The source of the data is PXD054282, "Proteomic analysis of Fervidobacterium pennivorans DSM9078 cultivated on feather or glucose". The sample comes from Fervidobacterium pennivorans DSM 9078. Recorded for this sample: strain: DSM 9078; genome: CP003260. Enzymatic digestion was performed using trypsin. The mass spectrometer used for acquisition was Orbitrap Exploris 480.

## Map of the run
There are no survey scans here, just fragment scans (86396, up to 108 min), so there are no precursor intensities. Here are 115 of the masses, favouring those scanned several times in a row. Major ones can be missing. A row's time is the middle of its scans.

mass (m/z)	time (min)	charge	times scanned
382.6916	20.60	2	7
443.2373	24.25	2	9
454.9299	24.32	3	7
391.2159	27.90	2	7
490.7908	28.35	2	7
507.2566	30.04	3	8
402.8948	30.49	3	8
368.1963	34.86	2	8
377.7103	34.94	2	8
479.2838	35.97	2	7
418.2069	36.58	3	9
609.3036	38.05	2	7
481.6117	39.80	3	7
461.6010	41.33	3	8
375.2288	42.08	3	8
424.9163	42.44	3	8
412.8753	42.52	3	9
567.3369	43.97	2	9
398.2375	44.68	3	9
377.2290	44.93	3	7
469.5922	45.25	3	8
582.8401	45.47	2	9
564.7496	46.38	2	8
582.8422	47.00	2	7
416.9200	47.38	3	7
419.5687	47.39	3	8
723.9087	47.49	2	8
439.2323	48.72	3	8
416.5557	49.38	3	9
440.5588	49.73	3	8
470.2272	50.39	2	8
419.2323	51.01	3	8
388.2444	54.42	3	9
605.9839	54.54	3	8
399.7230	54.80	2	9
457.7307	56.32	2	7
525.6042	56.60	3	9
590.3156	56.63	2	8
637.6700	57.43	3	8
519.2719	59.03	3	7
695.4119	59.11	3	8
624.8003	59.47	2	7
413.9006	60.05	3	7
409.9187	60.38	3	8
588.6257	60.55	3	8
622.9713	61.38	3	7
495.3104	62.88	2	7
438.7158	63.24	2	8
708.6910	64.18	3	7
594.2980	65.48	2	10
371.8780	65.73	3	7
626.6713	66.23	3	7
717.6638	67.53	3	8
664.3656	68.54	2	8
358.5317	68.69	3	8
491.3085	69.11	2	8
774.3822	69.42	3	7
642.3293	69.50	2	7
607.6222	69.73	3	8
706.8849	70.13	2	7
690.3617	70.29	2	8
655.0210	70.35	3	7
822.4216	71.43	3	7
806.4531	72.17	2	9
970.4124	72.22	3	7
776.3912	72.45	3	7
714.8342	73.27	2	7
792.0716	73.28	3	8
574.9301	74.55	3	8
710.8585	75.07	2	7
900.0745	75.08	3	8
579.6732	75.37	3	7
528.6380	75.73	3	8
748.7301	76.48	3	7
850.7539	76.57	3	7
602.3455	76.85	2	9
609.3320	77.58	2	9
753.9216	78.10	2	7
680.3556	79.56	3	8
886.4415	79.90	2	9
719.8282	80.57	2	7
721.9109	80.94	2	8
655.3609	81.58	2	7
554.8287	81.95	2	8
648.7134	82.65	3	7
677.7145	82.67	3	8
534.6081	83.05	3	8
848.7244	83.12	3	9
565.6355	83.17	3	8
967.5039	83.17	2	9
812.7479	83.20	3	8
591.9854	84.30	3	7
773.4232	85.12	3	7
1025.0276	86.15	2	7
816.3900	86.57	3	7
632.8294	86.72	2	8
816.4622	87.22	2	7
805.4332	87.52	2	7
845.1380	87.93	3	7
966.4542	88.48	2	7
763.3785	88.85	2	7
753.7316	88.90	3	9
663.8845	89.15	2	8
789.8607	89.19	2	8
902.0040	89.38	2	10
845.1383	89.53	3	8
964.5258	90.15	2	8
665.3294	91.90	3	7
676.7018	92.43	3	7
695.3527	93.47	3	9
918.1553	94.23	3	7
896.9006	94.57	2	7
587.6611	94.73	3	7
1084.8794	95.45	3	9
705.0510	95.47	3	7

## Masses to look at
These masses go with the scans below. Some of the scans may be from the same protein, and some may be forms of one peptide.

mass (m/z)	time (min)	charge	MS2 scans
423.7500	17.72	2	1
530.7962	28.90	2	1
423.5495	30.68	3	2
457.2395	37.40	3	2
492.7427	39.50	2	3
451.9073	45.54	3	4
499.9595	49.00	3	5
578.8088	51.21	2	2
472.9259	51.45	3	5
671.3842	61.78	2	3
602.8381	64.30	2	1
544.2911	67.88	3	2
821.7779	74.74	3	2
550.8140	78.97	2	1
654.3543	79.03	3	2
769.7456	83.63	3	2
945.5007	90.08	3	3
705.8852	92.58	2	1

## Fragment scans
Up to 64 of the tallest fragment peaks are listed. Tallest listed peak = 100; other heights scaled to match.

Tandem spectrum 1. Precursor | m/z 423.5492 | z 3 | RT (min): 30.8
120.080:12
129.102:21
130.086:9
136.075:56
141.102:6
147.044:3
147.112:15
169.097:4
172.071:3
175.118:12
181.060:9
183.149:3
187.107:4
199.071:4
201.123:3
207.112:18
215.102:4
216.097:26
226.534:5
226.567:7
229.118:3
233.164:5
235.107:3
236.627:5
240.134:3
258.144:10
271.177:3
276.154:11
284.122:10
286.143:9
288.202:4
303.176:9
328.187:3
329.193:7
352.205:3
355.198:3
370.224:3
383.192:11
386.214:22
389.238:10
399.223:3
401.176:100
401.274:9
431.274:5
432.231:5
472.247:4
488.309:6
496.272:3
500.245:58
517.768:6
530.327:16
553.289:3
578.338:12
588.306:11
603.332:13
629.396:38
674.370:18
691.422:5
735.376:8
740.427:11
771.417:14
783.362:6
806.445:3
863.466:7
Potential peptides:
#1 YAGNGDIFKGAR [99%]
From: Fructose-1,6-bisphosphate aldolase, class II (Ferpe_0489, H9UAT4)
Peak annotations:
ion	m/z
imm F	120.080
imm Y	136.075
y(1)	175.118
a(2)	207.112
b(2)	235.107
y(3)	303.176
y(4)	431.274
y(10)(2+)	517.768
y(11)(2+)	553.289
y(5)	578.338
y(6)	691.422
y(7)	806.445
y(8)	863.466

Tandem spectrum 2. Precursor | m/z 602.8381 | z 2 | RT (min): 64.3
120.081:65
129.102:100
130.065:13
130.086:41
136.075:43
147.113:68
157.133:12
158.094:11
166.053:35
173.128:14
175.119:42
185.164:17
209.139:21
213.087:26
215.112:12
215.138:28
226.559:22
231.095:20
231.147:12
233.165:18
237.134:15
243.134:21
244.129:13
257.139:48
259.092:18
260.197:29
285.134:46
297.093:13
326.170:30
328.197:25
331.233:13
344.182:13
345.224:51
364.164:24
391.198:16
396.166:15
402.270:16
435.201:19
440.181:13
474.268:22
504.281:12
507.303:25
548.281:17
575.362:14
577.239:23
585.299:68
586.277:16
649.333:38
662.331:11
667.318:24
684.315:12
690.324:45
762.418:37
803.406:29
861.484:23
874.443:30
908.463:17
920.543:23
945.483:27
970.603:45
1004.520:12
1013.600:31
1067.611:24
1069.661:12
Potential peptides:
#1 HFEYIIAAIK [99%]
From: Fructose-1,6-bisphosphate aldolase, class II (Ferpe_0489, H9UAT4)
Peak annotations:
ion	m/z
imm F	120.081
y(1)-H2O	129.102
y(1)-NH3	130.086
imm Y	136.075
y(1)	147.113
a(2)	257.139
y(2)	260.197
b(2)	285.134
y(3)	331.233
b(3)-H2O	396.166
y(4)	402.270
int(FEY)	440.181
b(4)	577.239
a(5)	662.331
b(5)	690.324
b(6)	803.406
b(7)	874.443
y(8)	920.543
b(8)	945.483
y(9)	1067.611
Probable second peptide in the scan: ETIVITLAC(+57.02)GK [z=2] - b(2) 231.095, b(3) 344.182, y(3) 364.164, y(4) 435.201, y(6) 649.333, y(7) 762.418, y(8) 861.484

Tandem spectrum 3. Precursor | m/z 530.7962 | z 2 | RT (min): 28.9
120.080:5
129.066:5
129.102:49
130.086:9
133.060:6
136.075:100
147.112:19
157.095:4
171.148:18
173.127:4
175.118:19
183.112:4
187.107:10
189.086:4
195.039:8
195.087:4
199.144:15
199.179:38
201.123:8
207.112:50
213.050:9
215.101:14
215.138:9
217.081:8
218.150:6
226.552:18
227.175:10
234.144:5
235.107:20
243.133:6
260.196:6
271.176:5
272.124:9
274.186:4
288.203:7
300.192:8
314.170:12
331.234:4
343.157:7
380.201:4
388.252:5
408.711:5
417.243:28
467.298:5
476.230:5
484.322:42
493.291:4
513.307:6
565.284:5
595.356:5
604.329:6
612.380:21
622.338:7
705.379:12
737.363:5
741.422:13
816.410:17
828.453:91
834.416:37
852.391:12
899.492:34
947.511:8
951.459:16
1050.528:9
Potential peptides:
#1 IIETSEGAIK [99%]
From: Fructose-1,6-bisphosphate aldolase, class II (Ferpe_0489, H9UAT4)
Peak annotations:
ion	m/z
y(1)-H2O	129.102
y(1)-NH3	130.086
y(1)	147.112
a(2)	199.179
b(2)	227.175
y(2)	260.196
y(3)	331.234
y(4)	388.252
y(8)-H2O(2+)	408.711
y(6)	604.329
y(7)	705.379
y(8)-H2O	816.410
y(8)	834.416
y(9)	947.511

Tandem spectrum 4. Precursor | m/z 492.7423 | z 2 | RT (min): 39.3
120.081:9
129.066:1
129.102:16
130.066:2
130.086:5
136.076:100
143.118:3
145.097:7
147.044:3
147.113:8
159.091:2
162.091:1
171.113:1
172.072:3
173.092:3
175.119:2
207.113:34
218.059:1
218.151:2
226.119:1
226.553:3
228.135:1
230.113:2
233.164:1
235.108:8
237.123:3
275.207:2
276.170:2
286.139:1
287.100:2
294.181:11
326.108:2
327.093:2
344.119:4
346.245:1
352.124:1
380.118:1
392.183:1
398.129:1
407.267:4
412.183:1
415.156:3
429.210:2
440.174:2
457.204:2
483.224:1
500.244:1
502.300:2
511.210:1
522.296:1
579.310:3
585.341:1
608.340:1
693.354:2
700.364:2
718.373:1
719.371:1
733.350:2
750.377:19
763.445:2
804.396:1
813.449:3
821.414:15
Against scan 1, this peptide measures about 284.16 Da lighter. Shared peaks include that scan's b(2). Shifted by that mass: scan 1's y(4) to 147.113 (y(1) here), y(5) to 294.181 (y(2) here), y(6) to 407.267 (y(3) here), y(7) to 522.296 (y(4) here), y(8) to 579.310 (y(5) here).
Potential peptides:
#1 YAGNGDIFK [99%]
From: Fructose-1,6-bisphosphate aldolase, class II (Ferpe_0489, H9UAT4)
Peak annotations:
ion	m/z
imm F	120.081
int(AG)	129.066
y(1)-H2O	129.102
y(1)-NH3	130.086
imm Y	136.076
y(1)	147.113
int(GN)	172.072
a(2)	207.113
b(2)	235.108
y(2)-H2O	276.170
int(GDI)	286.139
int(NGD)	287.100
y(2)	294.181
int(GNGD)	344.119
y(3)	407.267
y(4)	522.296
y(5)	579.310
y(6)	693.354
y(7)-NH3	733.350
y(7)	750.377
y(8)	821.414

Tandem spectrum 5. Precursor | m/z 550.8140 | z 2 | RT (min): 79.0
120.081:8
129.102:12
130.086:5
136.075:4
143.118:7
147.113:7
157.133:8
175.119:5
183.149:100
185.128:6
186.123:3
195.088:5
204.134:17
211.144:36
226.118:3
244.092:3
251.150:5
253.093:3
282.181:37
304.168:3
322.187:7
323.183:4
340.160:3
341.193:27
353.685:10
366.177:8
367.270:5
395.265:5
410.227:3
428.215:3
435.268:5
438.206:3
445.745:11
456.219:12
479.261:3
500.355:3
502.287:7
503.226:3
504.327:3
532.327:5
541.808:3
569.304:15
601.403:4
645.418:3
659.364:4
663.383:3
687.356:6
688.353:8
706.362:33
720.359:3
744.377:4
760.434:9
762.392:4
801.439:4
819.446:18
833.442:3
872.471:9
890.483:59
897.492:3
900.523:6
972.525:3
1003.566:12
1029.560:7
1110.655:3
Potential peptides:
#1 PIALHLDHGK [99%]
From: Fructose-1,6-bisphosphate aldolase, class II (Ferpe_0489, H9UAT4)
Peak annotations:
ion	m/z
y(1)-H2O	129.102
y(1)-NH3	130.086
y(1)	147.113
int(IA-CO)	157.133
a(2)	183.149
int(IA)	185.128
y(2)-H2O	186.123
int(HG)	195.088
y(2)	204.134
b(2)	211.144
int(LH)	251.150
int(DH)	253.093
b(3)	282.181
int(ALH)	322.187
y(3)-H2O	323.183
y(3)	341.193
y(6)(2+)	353.685
int(HLD)	366.177
a(4)	367.270
b(4)	395.265
y(7)(2+)	410.227
int(IALH)	435.268
y(4)-H2O	438.206
y(8)(2+)	445.745
y(4)	456.219
int(LHLD)	479.261
y(9)(2+)	502.287
a(5)	504.327
b(5)	532.327
p-H2O(2+)	541.808
y(5)	569.304
y(6)-H2O	688.353
y(6)	706.362
b(7)	760.434
y(7)-H2O	801.439
y(7)	819.446
y(8)-H2O	872.471
y(8)	890.483
b(8)	897.492
y(9)	1003.566

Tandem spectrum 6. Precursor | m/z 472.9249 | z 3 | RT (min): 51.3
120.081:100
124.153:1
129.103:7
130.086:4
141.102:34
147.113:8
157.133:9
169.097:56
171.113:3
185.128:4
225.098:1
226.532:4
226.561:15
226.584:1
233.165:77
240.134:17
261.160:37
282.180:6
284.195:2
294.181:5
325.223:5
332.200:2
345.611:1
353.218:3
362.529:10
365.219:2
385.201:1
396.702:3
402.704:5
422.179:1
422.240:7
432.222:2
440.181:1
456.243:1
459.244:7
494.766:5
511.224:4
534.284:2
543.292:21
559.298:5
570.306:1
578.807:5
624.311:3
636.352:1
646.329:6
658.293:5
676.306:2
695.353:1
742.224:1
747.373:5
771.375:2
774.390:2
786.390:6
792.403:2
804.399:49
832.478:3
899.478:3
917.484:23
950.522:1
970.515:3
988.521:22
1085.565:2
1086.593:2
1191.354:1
Potential peptides:
#1 FLAPAIGTSHGAFK [99%]
From: Fructose-1,6-bisphosphate aldolase, class II (Ferpe_0489, H9UAT4)
Peak annotations:
ion	m/z
imm F	120.081
y(1)-H2O	129.103
y(1)-NH3	130.086
int(AP-CO)	141.102
y(1)	147.113
int(LA-CO)	157.133
int(AP)	169.097
int(IG)	171.113
int(LA)	185.128
int(SH)	225.098
a(2)	233.165
int(APA)	240.134
b(2)	261.160
int(LAP)	282.180
y(2)	294.181
b(3)	332.200
int(LAPA)	353.218
y(11)(3+)	362.529
y(3)	365.219
y(8)(2+)	402.704
y(4)	422.240
y(9)(2+)	459.244
y(10)(2+)	494.766
y(11)-H2O(2+)	534.284
y(11)(2+)	543.292
y(5)	559.298
y(12)(2+)	578.807
y(6)	646.329
y(7)	747.373
y(8)-H2O	786.390
y(8)	804.399
y(9)-H2O	899.478
y(9)	917.484
y(10)-H2O	970.515
y(10)	988.521
y(11)	1085.565

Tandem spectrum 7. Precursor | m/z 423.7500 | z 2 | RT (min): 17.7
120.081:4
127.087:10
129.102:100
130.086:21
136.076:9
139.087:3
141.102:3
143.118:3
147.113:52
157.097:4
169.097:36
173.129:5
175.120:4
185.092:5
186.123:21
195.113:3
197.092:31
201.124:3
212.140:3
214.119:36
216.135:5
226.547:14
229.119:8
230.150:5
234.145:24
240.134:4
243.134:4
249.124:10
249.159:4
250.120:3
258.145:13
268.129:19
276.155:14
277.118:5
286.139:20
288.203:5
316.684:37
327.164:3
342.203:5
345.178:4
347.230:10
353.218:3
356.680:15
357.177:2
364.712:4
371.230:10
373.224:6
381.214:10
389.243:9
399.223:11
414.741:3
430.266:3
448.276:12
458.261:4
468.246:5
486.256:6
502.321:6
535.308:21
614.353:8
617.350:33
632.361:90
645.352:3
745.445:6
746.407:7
Potential peptides:
#1 TKDILEK [95%]
From: Fructose-1,6-bisphosphate aldolase, class II (Ferpe_0489, H9UAT4)
Peak annotations:
ion	m/z
y(1)-H2O	129.102
y(1)-NH3	130.086
y(1)	147.113
b(2)-H2O	212.140
b(2)	230.150
y(2)-H2O	258.145
y(2)	276.155
b(3)-H2O	327.164
int(DIL)	342.203
b(3)	345.178
y(6)-NH3(2+)	364.712
y(3)-H2O	371.230
y(6)(2+)	373.224
y(3)	389.243
p-H2O(2+)	414.741
a(4)	430.266
b(4)	458.261
y(4)	502.321
y(5)	617.350
y(6)	745.445

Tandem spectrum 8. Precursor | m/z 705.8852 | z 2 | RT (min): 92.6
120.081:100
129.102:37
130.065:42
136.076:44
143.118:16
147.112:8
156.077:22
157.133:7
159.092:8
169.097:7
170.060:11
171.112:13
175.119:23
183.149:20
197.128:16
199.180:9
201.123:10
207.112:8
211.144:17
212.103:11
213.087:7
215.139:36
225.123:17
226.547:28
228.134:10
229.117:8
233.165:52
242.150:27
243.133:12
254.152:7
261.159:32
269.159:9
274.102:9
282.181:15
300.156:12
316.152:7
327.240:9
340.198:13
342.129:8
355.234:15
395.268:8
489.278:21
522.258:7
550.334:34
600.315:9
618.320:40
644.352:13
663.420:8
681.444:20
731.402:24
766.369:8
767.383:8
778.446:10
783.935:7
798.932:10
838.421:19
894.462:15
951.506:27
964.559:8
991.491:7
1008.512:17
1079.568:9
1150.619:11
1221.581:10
Potential peptides:
#1 LFADSVDIPIALH [99%]
From: Fructose-1,6-bisphosphate aldolase, class II (Ferpe_0489, H9UAT4)
Peak annotations:
ion	m/z
imm F	120.081
y(1)	156.077
a(2)	233.165
b(2)	261.159
y(2)	269.159
int(ADS)	274.102
int(PIA)	282.181
y(3)	340.198
int(IPIA)	395.268
y(5)	550.334
y(6)	663.420
y(7)	778.446
y(10)	1079.568
y(11)	1150.619

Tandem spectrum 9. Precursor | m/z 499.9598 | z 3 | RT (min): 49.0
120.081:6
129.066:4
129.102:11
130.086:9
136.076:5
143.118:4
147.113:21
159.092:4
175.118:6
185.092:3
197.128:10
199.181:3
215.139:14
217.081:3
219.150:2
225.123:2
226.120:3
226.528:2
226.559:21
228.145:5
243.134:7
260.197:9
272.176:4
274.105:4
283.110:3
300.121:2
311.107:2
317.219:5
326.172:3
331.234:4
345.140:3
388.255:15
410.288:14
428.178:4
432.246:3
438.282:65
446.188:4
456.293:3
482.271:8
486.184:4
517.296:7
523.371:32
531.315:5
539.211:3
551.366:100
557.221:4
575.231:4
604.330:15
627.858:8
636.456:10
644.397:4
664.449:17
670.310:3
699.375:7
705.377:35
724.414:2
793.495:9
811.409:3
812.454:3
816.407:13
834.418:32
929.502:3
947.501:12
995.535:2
Against scan 3, this peptide measures about 437.28 Da heavier. Recurring here: scan 3's y(1), y(2), y(3), y(4), y(6), y(7), y(8) and y(9). Shifted by that mass: that scan's b(2) to 664.449 (b(6) here).
Potential peptides:
#1 RAPLIIETSEGAIK [99%]
From: Fructose-1,6-bisphosphate aldolase, class II (Ferpe_0489, H9UAT4)
Peak annotations:
ion	m/z
int(GA)	129.066
y(1)-H2O	129.102
y(1)-NH3	130.086
y(1)	147.113
int(IE-CO)	215.139
int(SE)	217.081
int(IE-H2O)	225.123
b(2)	228.145
int(IE)	243.134
y(2)	260.197
int(SEG)	274.105
y(3)	331.234
int(SEGA)	345.140
y(4)	388.255
a(4)	410.288
b(4)	438.282
y(5)	517.296
a(5)	523.371
b(5)	551.366
y(6)	604.330
a(6)	636.456
b(6)	664.449
y(7)	705.377
b(7)	793.495
y(8)-H2O	816.407
y(8)	834.418
y(9)	947.501

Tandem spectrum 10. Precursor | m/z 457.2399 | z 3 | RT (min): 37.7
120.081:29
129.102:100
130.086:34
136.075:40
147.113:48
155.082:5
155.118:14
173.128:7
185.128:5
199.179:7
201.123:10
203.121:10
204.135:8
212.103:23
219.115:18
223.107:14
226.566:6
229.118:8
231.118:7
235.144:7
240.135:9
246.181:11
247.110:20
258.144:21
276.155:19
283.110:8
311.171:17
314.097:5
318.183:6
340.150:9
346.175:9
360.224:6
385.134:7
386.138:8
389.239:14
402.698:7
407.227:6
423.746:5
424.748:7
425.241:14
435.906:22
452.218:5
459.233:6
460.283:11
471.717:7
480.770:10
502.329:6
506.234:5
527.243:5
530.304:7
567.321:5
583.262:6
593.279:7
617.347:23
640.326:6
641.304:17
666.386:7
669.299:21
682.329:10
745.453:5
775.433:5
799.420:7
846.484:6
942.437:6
Relative to scan 7, this peptide measures about 523.21 Da heavier. Recurring here: that scan's y(1), y(2), y(3), y(4), y(5) and y(6).
Potential peptides:
#1 M(+15.99)YVNTKDILEK [99%]
From: Fructose-1,6-bisphosphate aldolase, class II (Ferpe_0489, H9UAT4)
Peak annotations:
ion	m/z
y(1)-H2O	129.102
y(1)-NH3	130.086
imm Y	136.075
y(1)	147.113
y(2)-H2O	258.144
y(2)	276.155
a(2)	283.110
b(3)-CH4SO	346.175
y(3)	389.239
y(7)(2+)	423.746
p-CH4SO(3+)	435.906
y(8)(2+)	480.770
y(4)	502.329
y(9)(2+)	530.304
y(5)	617.347
y(6)	745.453
y(7)	846.484

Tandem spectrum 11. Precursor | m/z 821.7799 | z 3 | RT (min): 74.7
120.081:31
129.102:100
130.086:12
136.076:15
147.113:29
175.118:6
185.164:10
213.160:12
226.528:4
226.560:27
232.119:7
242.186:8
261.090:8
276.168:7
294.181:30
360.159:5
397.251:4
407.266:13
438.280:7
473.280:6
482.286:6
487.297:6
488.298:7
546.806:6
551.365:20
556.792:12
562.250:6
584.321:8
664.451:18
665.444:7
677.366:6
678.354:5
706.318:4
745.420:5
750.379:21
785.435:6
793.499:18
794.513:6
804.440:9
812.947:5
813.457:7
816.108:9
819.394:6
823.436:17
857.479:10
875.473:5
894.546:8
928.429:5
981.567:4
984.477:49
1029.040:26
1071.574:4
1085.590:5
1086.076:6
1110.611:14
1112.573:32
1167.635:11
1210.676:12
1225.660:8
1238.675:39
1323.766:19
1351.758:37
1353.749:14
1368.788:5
Against scan 9, the neutral mass is about 965.46 Da heavier. Recurring here: scan 9's b(4), b(5), b(6), b(7) and y(1). Shifted by that mass: scan 9's y(2) to 1225.660 (y(11) here).
Potential peptides:
#1 RAPLIIETSEGAIKYAGNGDIFK [99%]
From: Fructose-1,6-bisphosphate aldolase, class II (Ferpe_0489, H9UAT4)
Peak annotations:
ion	m/z
imm F	120.081
y(1)-H2O	129.102
y(1)-NH3	130.086
imm Y	136.076
y(1)	147.113
int(IK)	242.186
y(2)-H2O	276.168
y(2)	294.181
b(7)(2+)	397.251
y(3)	407.266
b(4)	438.280
b(9)-H2O(2+)	482.286
b(10)-H2O(2+)	546.806
b(5)	551.365
y(10)(2+)	556.792
b(11)(2+)	584.321
b(6)	664.451
y(13)(2+)	677.366
y(7)	750.379
b(7)	793.499
b(15)-H2O(2+)	812.947
b(15)-NH3(2+)	813.457
p-NH3(3+)	816.108
b(16)(2+)	857.479
b(8)	894.546
b(9)	981.567
y(9)	984.477
b(20)(2+)	1029.040
b(21)(2+)	1085.590
b(10)	1110.611
y(10)	1112.573
b(11)	1167.635
a(12)	1210.676
y(11)	1225.660
b(12)	1238.675
a(13)	1323.766
b(13)	1351.758

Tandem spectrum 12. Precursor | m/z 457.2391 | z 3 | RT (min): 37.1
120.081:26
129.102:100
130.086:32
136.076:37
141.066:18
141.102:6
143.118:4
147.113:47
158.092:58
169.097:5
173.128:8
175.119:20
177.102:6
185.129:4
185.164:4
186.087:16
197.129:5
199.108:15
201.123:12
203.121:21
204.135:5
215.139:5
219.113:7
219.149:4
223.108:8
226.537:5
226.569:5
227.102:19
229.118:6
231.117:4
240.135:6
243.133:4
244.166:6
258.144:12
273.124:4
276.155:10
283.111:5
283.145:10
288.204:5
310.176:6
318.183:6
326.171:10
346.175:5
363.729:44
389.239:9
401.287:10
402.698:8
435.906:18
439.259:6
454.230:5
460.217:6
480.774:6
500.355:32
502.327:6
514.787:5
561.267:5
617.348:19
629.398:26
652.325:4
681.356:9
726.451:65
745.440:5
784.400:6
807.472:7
The same precursor as scan 10. Shared peaks include scan 10's y(1), y(2), y(3), y(4), y(5), y(6) and y(8)(2+).
Potential peptides:
#1 M(+15.99)YVNTKDILEK [99%]
From: Fructose-1,6-bisphosphate aldolase, class II (Ferpe_0489, H9UAT4)
Peak annotations:
ion	m/z
y(1)-H2O	129.102
y(1)-NH3	130.086
imm Y	136.076
y(1)	147.113
y(2)-H2O	258.144
y(2)	276.155
a(2)	283.111
b(3)-CH4SO	346.175
y(3)	389.239
p-CH4SO(3+)	435.906
b(4)-CH4SO	460.217
y(8)(2+)	480.774
y(4)	502.327
b(5)-CH4SO	561.267
y(5)	617.348
y(6)	745.440

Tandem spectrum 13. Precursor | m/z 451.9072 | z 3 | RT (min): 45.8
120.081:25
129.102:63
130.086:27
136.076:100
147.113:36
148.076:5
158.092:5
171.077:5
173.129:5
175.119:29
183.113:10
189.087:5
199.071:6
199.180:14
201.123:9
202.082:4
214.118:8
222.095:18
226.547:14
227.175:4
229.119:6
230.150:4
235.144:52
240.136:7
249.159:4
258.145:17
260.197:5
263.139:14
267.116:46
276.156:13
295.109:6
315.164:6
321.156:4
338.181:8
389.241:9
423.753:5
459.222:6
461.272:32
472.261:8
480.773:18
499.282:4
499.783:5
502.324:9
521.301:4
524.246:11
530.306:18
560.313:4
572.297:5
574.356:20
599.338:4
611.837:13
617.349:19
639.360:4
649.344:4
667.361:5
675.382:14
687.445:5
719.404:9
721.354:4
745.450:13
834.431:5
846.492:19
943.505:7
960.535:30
Compared with scan 12, this peptide measures about 16.00 Da lighter. The peaks in common include scan 12's y(1), y(2), y(3), y(4), y(5), y(6) and y(8)(2+).
Potential peptides:
#1 MYVNTKDILEK [99%]
From: Fructose-1,6-bisphosphate aldolase, class II (Ferpe_0489, H9UAT4)
Peak annotations:
ion	m/z
y(1)-H2O	129.102
y(1)-NH3	130.086
imm Y	136.076
y(1)	147.113
int(IL-CO)	199.180
int(DI-CO)	201.123
int(VN)	214.118
int(IL)	227.175
int(DI)	229.119
int(TK)	230.150
int(YV-CO)	235.144
y(2)-H2O	258.145
int(YV)	263.139
a(2)	267.116
y(2)	276.156
b(2)	295.109
int(VNT)	315.164
y(3)	389.241
y(7)(2+)	423.753
int(NTKD)	459.222
y(8)-NH3(2+)	472.261
y(8)(2+)	480.773
y(4)	502.324
y(9)-H2O(2+)	521.301
y(9)(2+)	530.306
y(5)-H2O	599.338
y(10)(2+)	611.837
y(5)	617.349
y(6)	745.450
y(7)	846.492
y(8)-NH3	943.505
y(8)	960.535

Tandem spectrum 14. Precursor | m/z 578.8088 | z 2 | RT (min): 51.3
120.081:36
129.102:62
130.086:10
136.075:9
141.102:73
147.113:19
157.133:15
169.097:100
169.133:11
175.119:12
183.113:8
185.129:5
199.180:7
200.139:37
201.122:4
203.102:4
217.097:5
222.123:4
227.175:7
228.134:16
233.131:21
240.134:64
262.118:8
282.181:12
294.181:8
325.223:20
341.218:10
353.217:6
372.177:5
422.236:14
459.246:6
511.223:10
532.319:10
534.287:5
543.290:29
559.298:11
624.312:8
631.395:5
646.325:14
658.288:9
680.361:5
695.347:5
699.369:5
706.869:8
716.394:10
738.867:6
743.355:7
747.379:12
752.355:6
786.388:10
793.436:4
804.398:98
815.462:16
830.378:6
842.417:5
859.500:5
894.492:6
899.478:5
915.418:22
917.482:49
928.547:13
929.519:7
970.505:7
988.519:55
Against scan 6, the neutral mass is about 260.15 Da lighter. Recurring here: that scan's y(5), y(6), y(7), y(8), y(9), y(9)(2+), y(10) and y(11)(2+).
Potential peptides:
#1 APAIGTSHGAFK [99%]
From: Fructose-1,6-bisphosphate aldolase, class II (Ferpe_0489, H9UAT4)
Peak annotations:
ion	m/z
imm F	120.081
y(1)-H2O	129.102
y(1)-NH3	130.086
a(2)	141.102
y(1)	147.113
int(AI-CO)	157.133
b(2)	169.097
int(AI)	185.129
b(3)-H2O	222.123
b(3)	240.134
int(PAI)	282.181
y(2)	294.181
a(4)	325.223
b(4)	353.217
y(4)	422.236
y(9)(2+)	459.246
y(11)-H2O(2+)	534.287
y(11)(2+)	543.290
y(5)	559.298
y(6)	646.325
y(7)	747.379
y(8)-H2O	786.388
y(8)	804.398
y(9)-H2O	899.478
y(9)	917.482
y(10)-H2O	970.505
y(10)	988.519

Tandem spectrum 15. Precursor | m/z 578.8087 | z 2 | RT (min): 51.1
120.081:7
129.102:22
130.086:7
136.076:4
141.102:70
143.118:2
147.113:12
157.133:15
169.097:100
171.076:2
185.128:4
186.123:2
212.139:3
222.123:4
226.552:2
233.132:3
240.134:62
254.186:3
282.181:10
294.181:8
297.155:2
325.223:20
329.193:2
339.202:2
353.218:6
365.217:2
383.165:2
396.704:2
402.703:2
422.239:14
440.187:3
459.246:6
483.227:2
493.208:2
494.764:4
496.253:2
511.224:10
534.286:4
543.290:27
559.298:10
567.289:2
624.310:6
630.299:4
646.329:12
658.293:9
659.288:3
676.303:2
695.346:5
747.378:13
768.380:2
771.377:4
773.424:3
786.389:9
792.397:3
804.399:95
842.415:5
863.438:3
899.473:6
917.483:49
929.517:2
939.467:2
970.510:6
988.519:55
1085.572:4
The same precursor as scan 14 and at about the same time. Shared peaks include that scan's y(5), y(6), y(7), y(8), y(9), y(9)(2+), y(10) and y(11)(2+).
Potential peptides:
#1 APAIGTSHGAFK [99%]
From: Fructose-1,6-bisphosphate aldolase, class II (Ferpe_0489, H9UAT4)
Peak annotations:
ion	m/z
imm F	120.081
y(1)-H2O	129.102
y(1)-NH3	130.086
a(2)	141.102
y(1)	147.113
int(AI-CO)	157.133
b(2)	169.097
int(AI)	185.128
a(3)	212.139
b(3)-H2O	222.123
b(3)	240.134
int(PAI)	282.181
y(2)	294.181
a(4)	325.223
int(PAIG)	339.202
b(4)	353.218
y(3)	365.217
int(GTSH)	383.165
b(9)(2+)	396.704
y(8)(2+)	402.703
y(4)	422.239
y(9)(2+)	459.246
y(10)(2+)	494.764
y(11)-H2O(2+)	534.286
y(11)(2+)	543.290
y(5)	559.298
y(6)	646.329
y(7)	747.378
y(8)-H2O	786.389
b(9)	792.397
y(8)	804.399
b(10)	863.438
y(9)-H2O	899.473
y(9)	917.483
y(10)-H2O	970.510
y(10)	988.519
y(11)	1085.572

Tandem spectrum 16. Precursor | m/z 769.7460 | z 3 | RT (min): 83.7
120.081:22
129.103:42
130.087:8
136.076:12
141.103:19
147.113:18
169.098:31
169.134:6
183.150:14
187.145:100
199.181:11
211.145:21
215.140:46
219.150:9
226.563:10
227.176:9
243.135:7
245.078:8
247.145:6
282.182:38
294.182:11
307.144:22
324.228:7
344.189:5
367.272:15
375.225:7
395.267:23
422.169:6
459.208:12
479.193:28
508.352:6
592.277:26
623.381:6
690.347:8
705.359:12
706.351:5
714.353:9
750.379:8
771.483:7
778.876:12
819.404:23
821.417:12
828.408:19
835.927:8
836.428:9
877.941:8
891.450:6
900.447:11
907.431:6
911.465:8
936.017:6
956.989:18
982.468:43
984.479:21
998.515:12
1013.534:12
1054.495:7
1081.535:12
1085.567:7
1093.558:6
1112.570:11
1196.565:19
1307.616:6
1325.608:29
Compared with scan 11, the neutral mass is about 156.10 Da lighter. Recurring here: scan 11's y(1), y(2), y(7), y(9) and y(10). Shifted by that mass: that scan's b(4) to 282.182 (b(3) here), b(5) to 395.267 (b(4) here), b(6) to 508.352 (b(5) here).
Potential peptides:
#1 APLIIETSEGAIKYAGNGDIFK [99%]
From: Fructose-1,6-bisphosphate aldolase, class II (Ferpe_0489, H9UAT4)
Peak annotations:
ion	m/z
imm F	120.081
y(1)-H2O	129.103
y(1)-NH3	130.087
imm Y	136.076
a(2)	141.103
y(1)	147.113
b(2)	169.098
b(3)	282.182
y(2)	294.182
int(PLI)	324.228
a(4)	367.272
b(4)	395.267
b(5)	508.352
y(7)	750.379
y(8)	821.417
y(16)(2+)	835.927
y(16)(2+)+i	836.428
y(17)-H2O(2+)	891.450
y(17)(2+)	900.447
y(18)(2+)	956.989
y(9)	984.479
y(19)(2+)	1013.534
y(10)	1112.570
Probable second peptide in the scan: TLEDVYNILGDC(+57.02)K [z=2] - b(2) 215.140, y(2) 307.144, y(3) 422.169, b(4) 459.208, y(4) 479.193, y(5) 592.277, y(6) 705.359, y(7) 819.404, y(8) 982.468, y(9) 1081.535, y(10) 1196.565, y(11) 1325.608

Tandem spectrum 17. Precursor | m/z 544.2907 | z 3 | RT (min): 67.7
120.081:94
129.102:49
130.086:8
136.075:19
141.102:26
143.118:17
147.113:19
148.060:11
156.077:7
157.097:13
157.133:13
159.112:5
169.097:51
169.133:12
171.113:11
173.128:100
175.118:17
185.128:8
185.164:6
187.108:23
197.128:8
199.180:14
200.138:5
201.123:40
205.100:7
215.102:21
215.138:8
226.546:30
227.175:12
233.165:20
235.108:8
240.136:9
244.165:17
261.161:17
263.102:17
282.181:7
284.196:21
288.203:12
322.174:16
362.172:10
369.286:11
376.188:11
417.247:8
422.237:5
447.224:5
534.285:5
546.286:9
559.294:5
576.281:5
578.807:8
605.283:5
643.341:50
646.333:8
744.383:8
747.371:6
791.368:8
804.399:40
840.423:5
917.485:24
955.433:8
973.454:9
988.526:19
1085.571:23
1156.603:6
Against scan 6, the neutral mass is about 214.10 Da heavier. Recurring here: that scan's y(5), y(6), y(7), y(8), y(9), y(10), y(11) and y(12)(2+). Moved by the same mass: that scan's b(3) to 546.286 (b(5) here).
Potential peptides:
#1 VDFLAPAIGTSHGAFK [99%]
From: Fructose-1,6-bisphosphate aldolase, class II (Ferpe_0489, H9UAT4)
Peak annotations:
ion	m/z
imm F	120.081
y(1)-H2O	129.102
y(1)-NH3	130.086
y(1)	147.113
a(2)	187.108
b(2)	215.102
int(APA)	240.136
int(LAP)	282.181
b(3)	362.172
int(DFL)	376.188
y(4)	422.237
int(DFLA)	447.224
y(11)-H2O(2+)	534.285
b(5)	546.286
y(5)	559.294
y(12)(2+)	578.807
b(6)	643.341
y(6)	646.333
y(7)	747.371
y(8)	804.399
y(9)	917.485
y(10)	988.526
y(11)	1085.571
y(12)	1156.603

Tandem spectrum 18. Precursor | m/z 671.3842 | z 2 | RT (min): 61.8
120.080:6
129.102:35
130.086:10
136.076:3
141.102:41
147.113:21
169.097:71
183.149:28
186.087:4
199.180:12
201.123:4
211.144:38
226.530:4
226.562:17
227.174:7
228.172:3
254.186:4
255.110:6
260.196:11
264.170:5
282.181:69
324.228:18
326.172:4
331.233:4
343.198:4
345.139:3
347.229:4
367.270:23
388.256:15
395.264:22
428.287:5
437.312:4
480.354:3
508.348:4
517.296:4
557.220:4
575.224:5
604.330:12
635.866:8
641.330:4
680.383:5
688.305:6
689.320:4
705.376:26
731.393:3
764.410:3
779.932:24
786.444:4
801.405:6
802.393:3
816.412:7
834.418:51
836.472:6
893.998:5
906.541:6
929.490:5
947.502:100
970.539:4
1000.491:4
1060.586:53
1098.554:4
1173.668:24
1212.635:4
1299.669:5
Against scan 9, this peptide measures about 156.10 Da lighter. The peaks in common include that scan's y(2), y(3), y(4), y(5), y(6), y(7), y(8) and y(9). Shifted by that mass: that scan's b(4) to 282.181 (b(3) here), b(5) to 395.264 (b(4) here), b(6) to 508.348 (b(5) here).
Potential peptides:
#1 APLIIETSEGAIK [99%]
From: Fructose-1,6-bisphosphate aldolase, class II (Ferpe_0489, H9UAT4)
Peak annotations:
ion	m/z
y(1)-H2O	129.102
y(1)-NH3	130.086
a(2)	141.102
y(1)	147.113
b(2)	169.097
int(PL-CO)	183.149
int(LI-CO)	199.180
int(PL)	211.144
int(LI)	227.174
a(3)	254.186
y(2)	260.196
b(3)-H2O	264.170
b(3)	282.181
int(PLI)	324.228
y(3)	331.233
int(SEGA)	345.139
a(4)	367.270
y(4)	388.256
b(4)	395.264
int(PLII)	437.312
a(5)	480.354
b(5)	508.348
y(5)	517.296
y(6)	604.330
y(12)(2+)	635.866
y(7)	705.376
y(8)-H2O	816.412
y(8)	834.418
y(9)-H2O	929.490
y(9)	947.502
y(10)	1060.586
y(11)	1173.668

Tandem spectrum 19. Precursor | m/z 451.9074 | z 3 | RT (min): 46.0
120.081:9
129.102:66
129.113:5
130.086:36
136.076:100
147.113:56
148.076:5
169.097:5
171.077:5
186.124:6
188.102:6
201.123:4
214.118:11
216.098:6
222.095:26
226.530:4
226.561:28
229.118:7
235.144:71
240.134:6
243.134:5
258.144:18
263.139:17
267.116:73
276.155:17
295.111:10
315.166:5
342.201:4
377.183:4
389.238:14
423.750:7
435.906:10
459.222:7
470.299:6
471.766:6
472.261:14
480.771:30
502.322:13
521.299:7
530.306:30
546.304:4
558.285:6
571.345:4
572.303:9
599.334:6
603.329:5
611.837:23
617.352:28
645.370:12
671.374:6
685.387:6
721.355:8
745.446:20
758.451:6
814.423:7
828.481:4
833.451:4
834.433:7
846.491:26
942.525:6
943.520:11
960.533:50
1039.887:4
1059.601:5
The same precursor as scan 13 and at about the same time. Recurring here: that scan's y(5), y(6), y(7), y(7)(2+), y(8), y(8)(2+), y(9)(2+) and y(10)(2+).
Potential peptides:
#1 MYVNTKDILEK [99%]
From: Fructose-1,6-bisphosphate aldolase, class II (Ferpe_0489, H9UAT4)
Peak annotations:
ion	m/z
y(1)-H2O	129.102
y(1)-NH3	130.086
imm Y	136.076
y(1)	147.113
int(VN-CO)	186.124
int(NT-CO)	188.102
int(DI-CO)	201.123
int(VN)	214.118
int(NT)	216.098
int(DI)	229.118
int(YV-CO)	235.144
int(LE)	243.134
y(2)-H2O	258.144
int(YV)	263.139
a(2)	267.116
y(2)	276.155
b(2)	295.111
int(VNT)	315.166
int(DIL)	342.201
int(YVN)	377.183
y(3)	389.238
y(7)(2+)	423.750
int(NTKD)	459.222
int(KDIL)	470.299
y(8)-H2O(2+)	471.766
y(8)-NH3(2+)	472.261
y(8)(2+)	480.771
y(4)	502.322
y(9)-H2O(2+)	521.299
y(9)(2+)	530.306
y(5)-H2O	599.334
y(10)-NH3(2+)	603.329
y(10)(2+)	611.837
y(5)	617.352
y(6)	745.446
y(7)-H2O	828.481
y(7)	846.491
y(8)-H2O	942.525
y(8)	960.533
y(9)	1059.601

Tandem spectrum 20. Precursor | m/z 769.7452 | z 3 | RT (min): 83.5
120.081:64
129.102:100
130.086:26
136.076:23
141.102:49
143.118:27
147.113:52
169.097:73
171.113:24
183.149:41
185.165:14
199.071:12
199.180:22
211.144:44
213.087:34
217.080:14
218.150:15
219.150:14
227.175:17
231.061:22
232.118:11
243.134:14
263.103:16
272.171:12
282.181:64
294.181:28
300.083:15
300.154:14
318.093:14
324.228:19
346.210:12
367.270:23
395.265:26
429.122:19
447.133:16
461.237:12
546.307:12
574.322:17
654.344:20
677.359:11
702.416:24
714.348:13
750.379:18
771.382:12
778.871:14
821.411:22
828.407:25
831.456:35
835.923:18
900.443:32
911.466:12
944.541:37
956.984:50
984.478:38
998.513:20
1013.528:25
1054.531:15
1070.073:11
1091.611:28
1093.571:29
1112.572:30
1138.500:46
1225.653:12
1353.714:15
The same precursor as scan 16 and at about the same time. Recurring here: that scan's y(7), y(8), y(9), y(10), y(16)(2+), y(17)(2+), y(18)(2+) and y(19)(2+).
Potential peptides:
#1 APLIIETSEGAIKYAGNGDIFK [99%]
From: Fructose-1,6-bisphosphate aldolase, class II (Ferpe_0489, H9UAT4)
Peak annotations:
ion	m/z
imm F	120.081
y(1)-H2O	129.102
y(1)-NH3	130.086
imm Y	136.076
a(2)	141.102
y(1)	147.113
b(2)	169.097
int(PL-CO)	183.149
int(SE-H2O)	199.071
int(LI-CO)	199.180
int(PL)	211.144
int(SE)	217.080
int(LI)	227.175
int(IE)	243.134
b(3)	282.181
y(2)	294.181
int(PLI)	324.228
a(4)	367.270
b(4)	395.265
y(13)(2+)	677.359
y(7)	750.379
y(8)	821.411
y(16)(2+)	835.923
y(17)(2+)	900.443
y(18)(2+)	956.984
y(9)	984.478
b(20)-H2O(2+)	998.513
y(19)(2+)	1013.528
y(20)(2+)	1070.073
y(10)	1112.572
y(11)	1225.653
y(13)	1353.714

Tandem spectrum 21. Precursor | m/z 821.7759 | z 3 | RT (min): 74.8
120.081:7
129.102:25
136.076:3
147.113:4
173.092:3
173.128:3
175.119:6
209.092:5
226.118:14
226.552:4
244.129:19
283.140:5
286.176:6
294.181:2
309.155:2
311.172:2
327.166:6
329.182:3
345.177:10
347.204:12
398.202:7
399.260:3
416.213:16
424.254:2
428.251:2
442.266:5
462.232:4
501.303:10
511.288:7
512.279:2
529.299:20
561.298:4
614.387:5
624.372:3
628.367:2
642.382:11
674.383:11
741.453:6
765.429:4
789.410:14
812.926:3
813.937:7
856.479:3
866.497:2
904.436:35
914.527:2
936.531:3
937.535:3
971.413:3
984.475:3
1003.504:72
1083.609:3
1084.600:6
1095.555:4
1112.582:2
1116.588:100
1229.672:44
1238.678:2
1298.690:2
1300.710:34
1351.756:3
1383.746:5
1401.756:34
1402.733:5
The same precursor as scan 11 and at about the same time. The peaks in common include that scan's b(12), b(13), y(1), y(2), y(9) and y(10).
Potential peptides:
#1 RAPLIIETSEGAIKYAGNGDIFK [60%]
From: Fructose-1,6-bisphosphate aldolase, class II (Ferpe_0489, H9UAT4), if the peptide is right
Peak annotations:
ion	m/z
imm F	120.081
y(1)-H2O	129.102
imm Y	136.076
y(1)	147.113
y(2)	294.181
y(5)-H2O	561.298
y(9)	984.475
y(10)-NH3	1095.555
y(10)	1112.582
b(12)	1238.678
b(13)	1351.756

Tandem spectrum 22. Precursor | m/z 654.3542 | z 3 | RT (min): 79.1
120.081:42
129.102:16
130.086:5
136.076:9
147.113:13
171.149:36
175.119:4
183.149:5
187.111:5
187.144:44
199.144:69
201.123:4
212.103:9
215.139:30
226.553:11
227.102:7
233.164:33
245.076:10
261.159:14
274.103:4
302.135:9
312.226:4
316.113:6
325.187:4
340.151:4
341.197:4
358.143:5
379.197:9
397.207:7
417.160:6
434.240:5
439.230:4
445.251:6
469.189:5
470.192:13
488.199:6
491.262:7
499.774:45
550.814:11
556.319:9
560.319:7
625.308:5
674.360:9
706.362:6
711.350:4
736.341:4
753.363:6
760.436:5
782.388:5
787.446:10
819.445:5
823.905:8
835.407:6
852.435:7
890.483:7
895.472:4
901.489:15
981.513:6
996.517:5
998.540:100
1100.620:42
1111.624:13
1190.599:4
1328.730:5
Compared with scan 8, this peptide measures about 550.28 Da heavier. Shared peaks include that scan's b(2). Moved by the same mass: scan 8's y(1) to 706.362 (y(6) here), y(2) to 819.445 (y(7) here), y(3) to 890.483 (y(8) here), y(5) to 1100.620 (y(10) here), y(7) to 1328.730 (y(12) here).
Potential peptides:
#1 LFADSVDIPIALHLDHGK [90%]
From: Fructose-1,6-bisphosphate aldolase, class II (Ferpe_0489, H9UAT4)
Peak annotations:
ion	m/z
imm F	120.081
y(1)-H2O	129.102
y(1)-NH3	130.086
y(1)	147.113
a(2)	233.164
b(2)	261.159
int(ADS)	274.103
int(DSV)	302.135
y(3)	341.197
int(DSVD)	417.160
y(10)(2+)	550.814
y(6)	706.362
y(7)	819.445
y(8)	890.483
y(10)	1100.620
y(12)	1328.730

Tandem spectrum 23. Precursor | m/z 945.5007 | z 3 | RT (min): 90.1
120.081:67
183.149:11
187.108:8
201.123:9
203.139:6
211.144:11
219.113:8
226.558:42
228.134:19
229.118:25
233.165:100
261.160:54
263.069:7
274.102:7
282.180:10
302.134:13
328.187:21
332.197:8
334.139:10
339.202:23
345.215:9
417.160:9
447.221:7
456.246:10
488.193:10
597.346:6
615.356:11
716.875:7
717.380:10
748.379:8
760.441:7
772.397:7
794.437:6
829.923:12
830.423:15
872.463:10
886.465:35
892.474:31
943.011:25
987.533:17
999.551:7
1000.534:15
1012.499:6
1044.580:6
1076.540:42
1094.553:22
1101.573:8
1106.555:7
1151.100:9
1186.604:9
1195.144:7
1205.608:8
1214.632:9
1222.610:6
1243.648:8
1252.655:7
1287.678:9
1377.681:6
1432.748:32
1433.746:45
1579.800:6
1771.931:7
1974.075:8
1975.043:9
Compared with scan 22, this peptide measures about 873.44 Da heavier. Shared peaks include that scan's b(2). Moved by the same mass, divided by the ion's charge: that scan's y(3) to 1214.632 (y(10) here), y(6) to 1579.800 (y(13) here), y(10) to 1974.075 (y(17) here), y(10)(2+) to 987.533 (y(17)(2+) here).
Potential peptides:
#1 LFADSVDIPIALHLDHGKHFEYIIA [90%]
From: Fructose-1,6-bisphosphate aldolase, class II (Ferpe_0489, H9UAT4)
Peak annotations:
ion	m/z
imm F	120.081
y(2)	203.139
a(2)	233.165
b(2)	261.160
int(ADS)	274.102
int(PIA)	282.180
int(DSV)	302.134
int(VDI)	328.187
b(3)	332.197
int(FAD)	334.139
int(DSVD)	417.160
b(4)	447.221
y(17)(2+)	987.533
y(10)	1214.632
y(22)-NH3(2+)	1243.648
y(23)(2+)	1287.678
y(13)	1579.800
y(17)	1974.075

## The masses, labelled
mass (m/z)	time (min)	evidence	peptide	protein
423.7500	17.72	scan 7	TKDILEK	Fructose-1,6-bisphosphate aldolase, class II (H9UAT4)
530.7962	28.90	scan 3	IIETSEGAIK	Fructose-1,6-bisphosphate aldolase, class II (H9UAT4)
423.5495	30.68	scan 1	YAGNGDIFKGAR	Fructose-1,6-bisphosphate aldolase, class II (H9UAT4)
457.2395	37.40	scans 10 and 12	M(+15.99)YVNTKDILEK	Fructose-1,6-bisphosphate aldolase, class II (H9UAT4)
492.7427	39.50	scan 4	YAGNGDIFK	Fructose-1,6-bisphosphate aldolase, class II (H9UAT4)
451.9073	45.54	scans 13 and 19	MYVNTKDILEK	Fructose-1,6-bisphosphate aldolase, class II (H9UAT4)
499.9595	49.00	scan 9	RAPLIIETSEGAIK	Fructose-1,6-bisphosphate aldolase, class II (H9UAT4)
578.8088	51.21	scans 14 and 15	APAIGTSHGAFK	Fructose-1,6-bisphosphate aldolase, class II (H9UAT4)
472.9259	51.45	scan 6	FLAPAIGTSHGAFK	Fructose-1,6-bisphosphate aldolase, class II (H9UAT4)
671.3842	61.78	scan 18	APLIIETSEGAIK	Fructose-1,6-bisphosphate aldolase, class II (H9UAT4)
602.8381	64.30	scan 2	HFEYIIAAIK	Fructose-1,6-bisphosphate aldolase, class II (H9UAT4)
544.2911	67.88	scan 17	VDFLAPAIGTSHGAFK	Fructose-1,6-bisphosphate aldolase, class II (H9UAT4)
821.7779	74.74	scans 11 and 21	RAPLIIETSEGAIKYAGNGDIFK	Fructose-1,6-bisphosphate aldolase, class II (H9UAT4)
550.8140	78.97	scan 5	PIALHLDHGK	Fructose-1,6-bisphosphate aldolase, class II (H9UAT4)
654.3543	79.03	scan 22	LFADSVDIPIALHLDHGK	Fructose-1,6-bisphosphate aldolase, class II (H9UAT4)
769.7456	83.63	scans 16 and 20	APLIIETSEGAIKYAGNGDIFK	Fructose-1,6-bisphosphate aldolase, class II (H9UAT4)
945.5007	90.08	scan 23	LFADSVDIPIALHLDHGKHFEYIIA	Fructose-1,6-bisphosphate aldolase, class II (H9UAT4)
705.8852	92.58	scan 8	LFADSVDIPIALH	Fructose-1,6-bisphosphate aldolase, class II (H9UAT4)

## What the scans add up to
- Scans 1, 2, 3, 4, 5, 6, 7, 8, 9, 10, 11, 12, 13, 14, 15, 16, 17, 18, 19, 20, 22 and 23: 17 peptides of Fructose-1,6-bisphosphate aldolase, class II (Ferpe_0489, H9UAT4). These scans cover residues 1-11, 41-66, 74-101 and 173-188 of its 311 residues. Scan 21 may belong here too.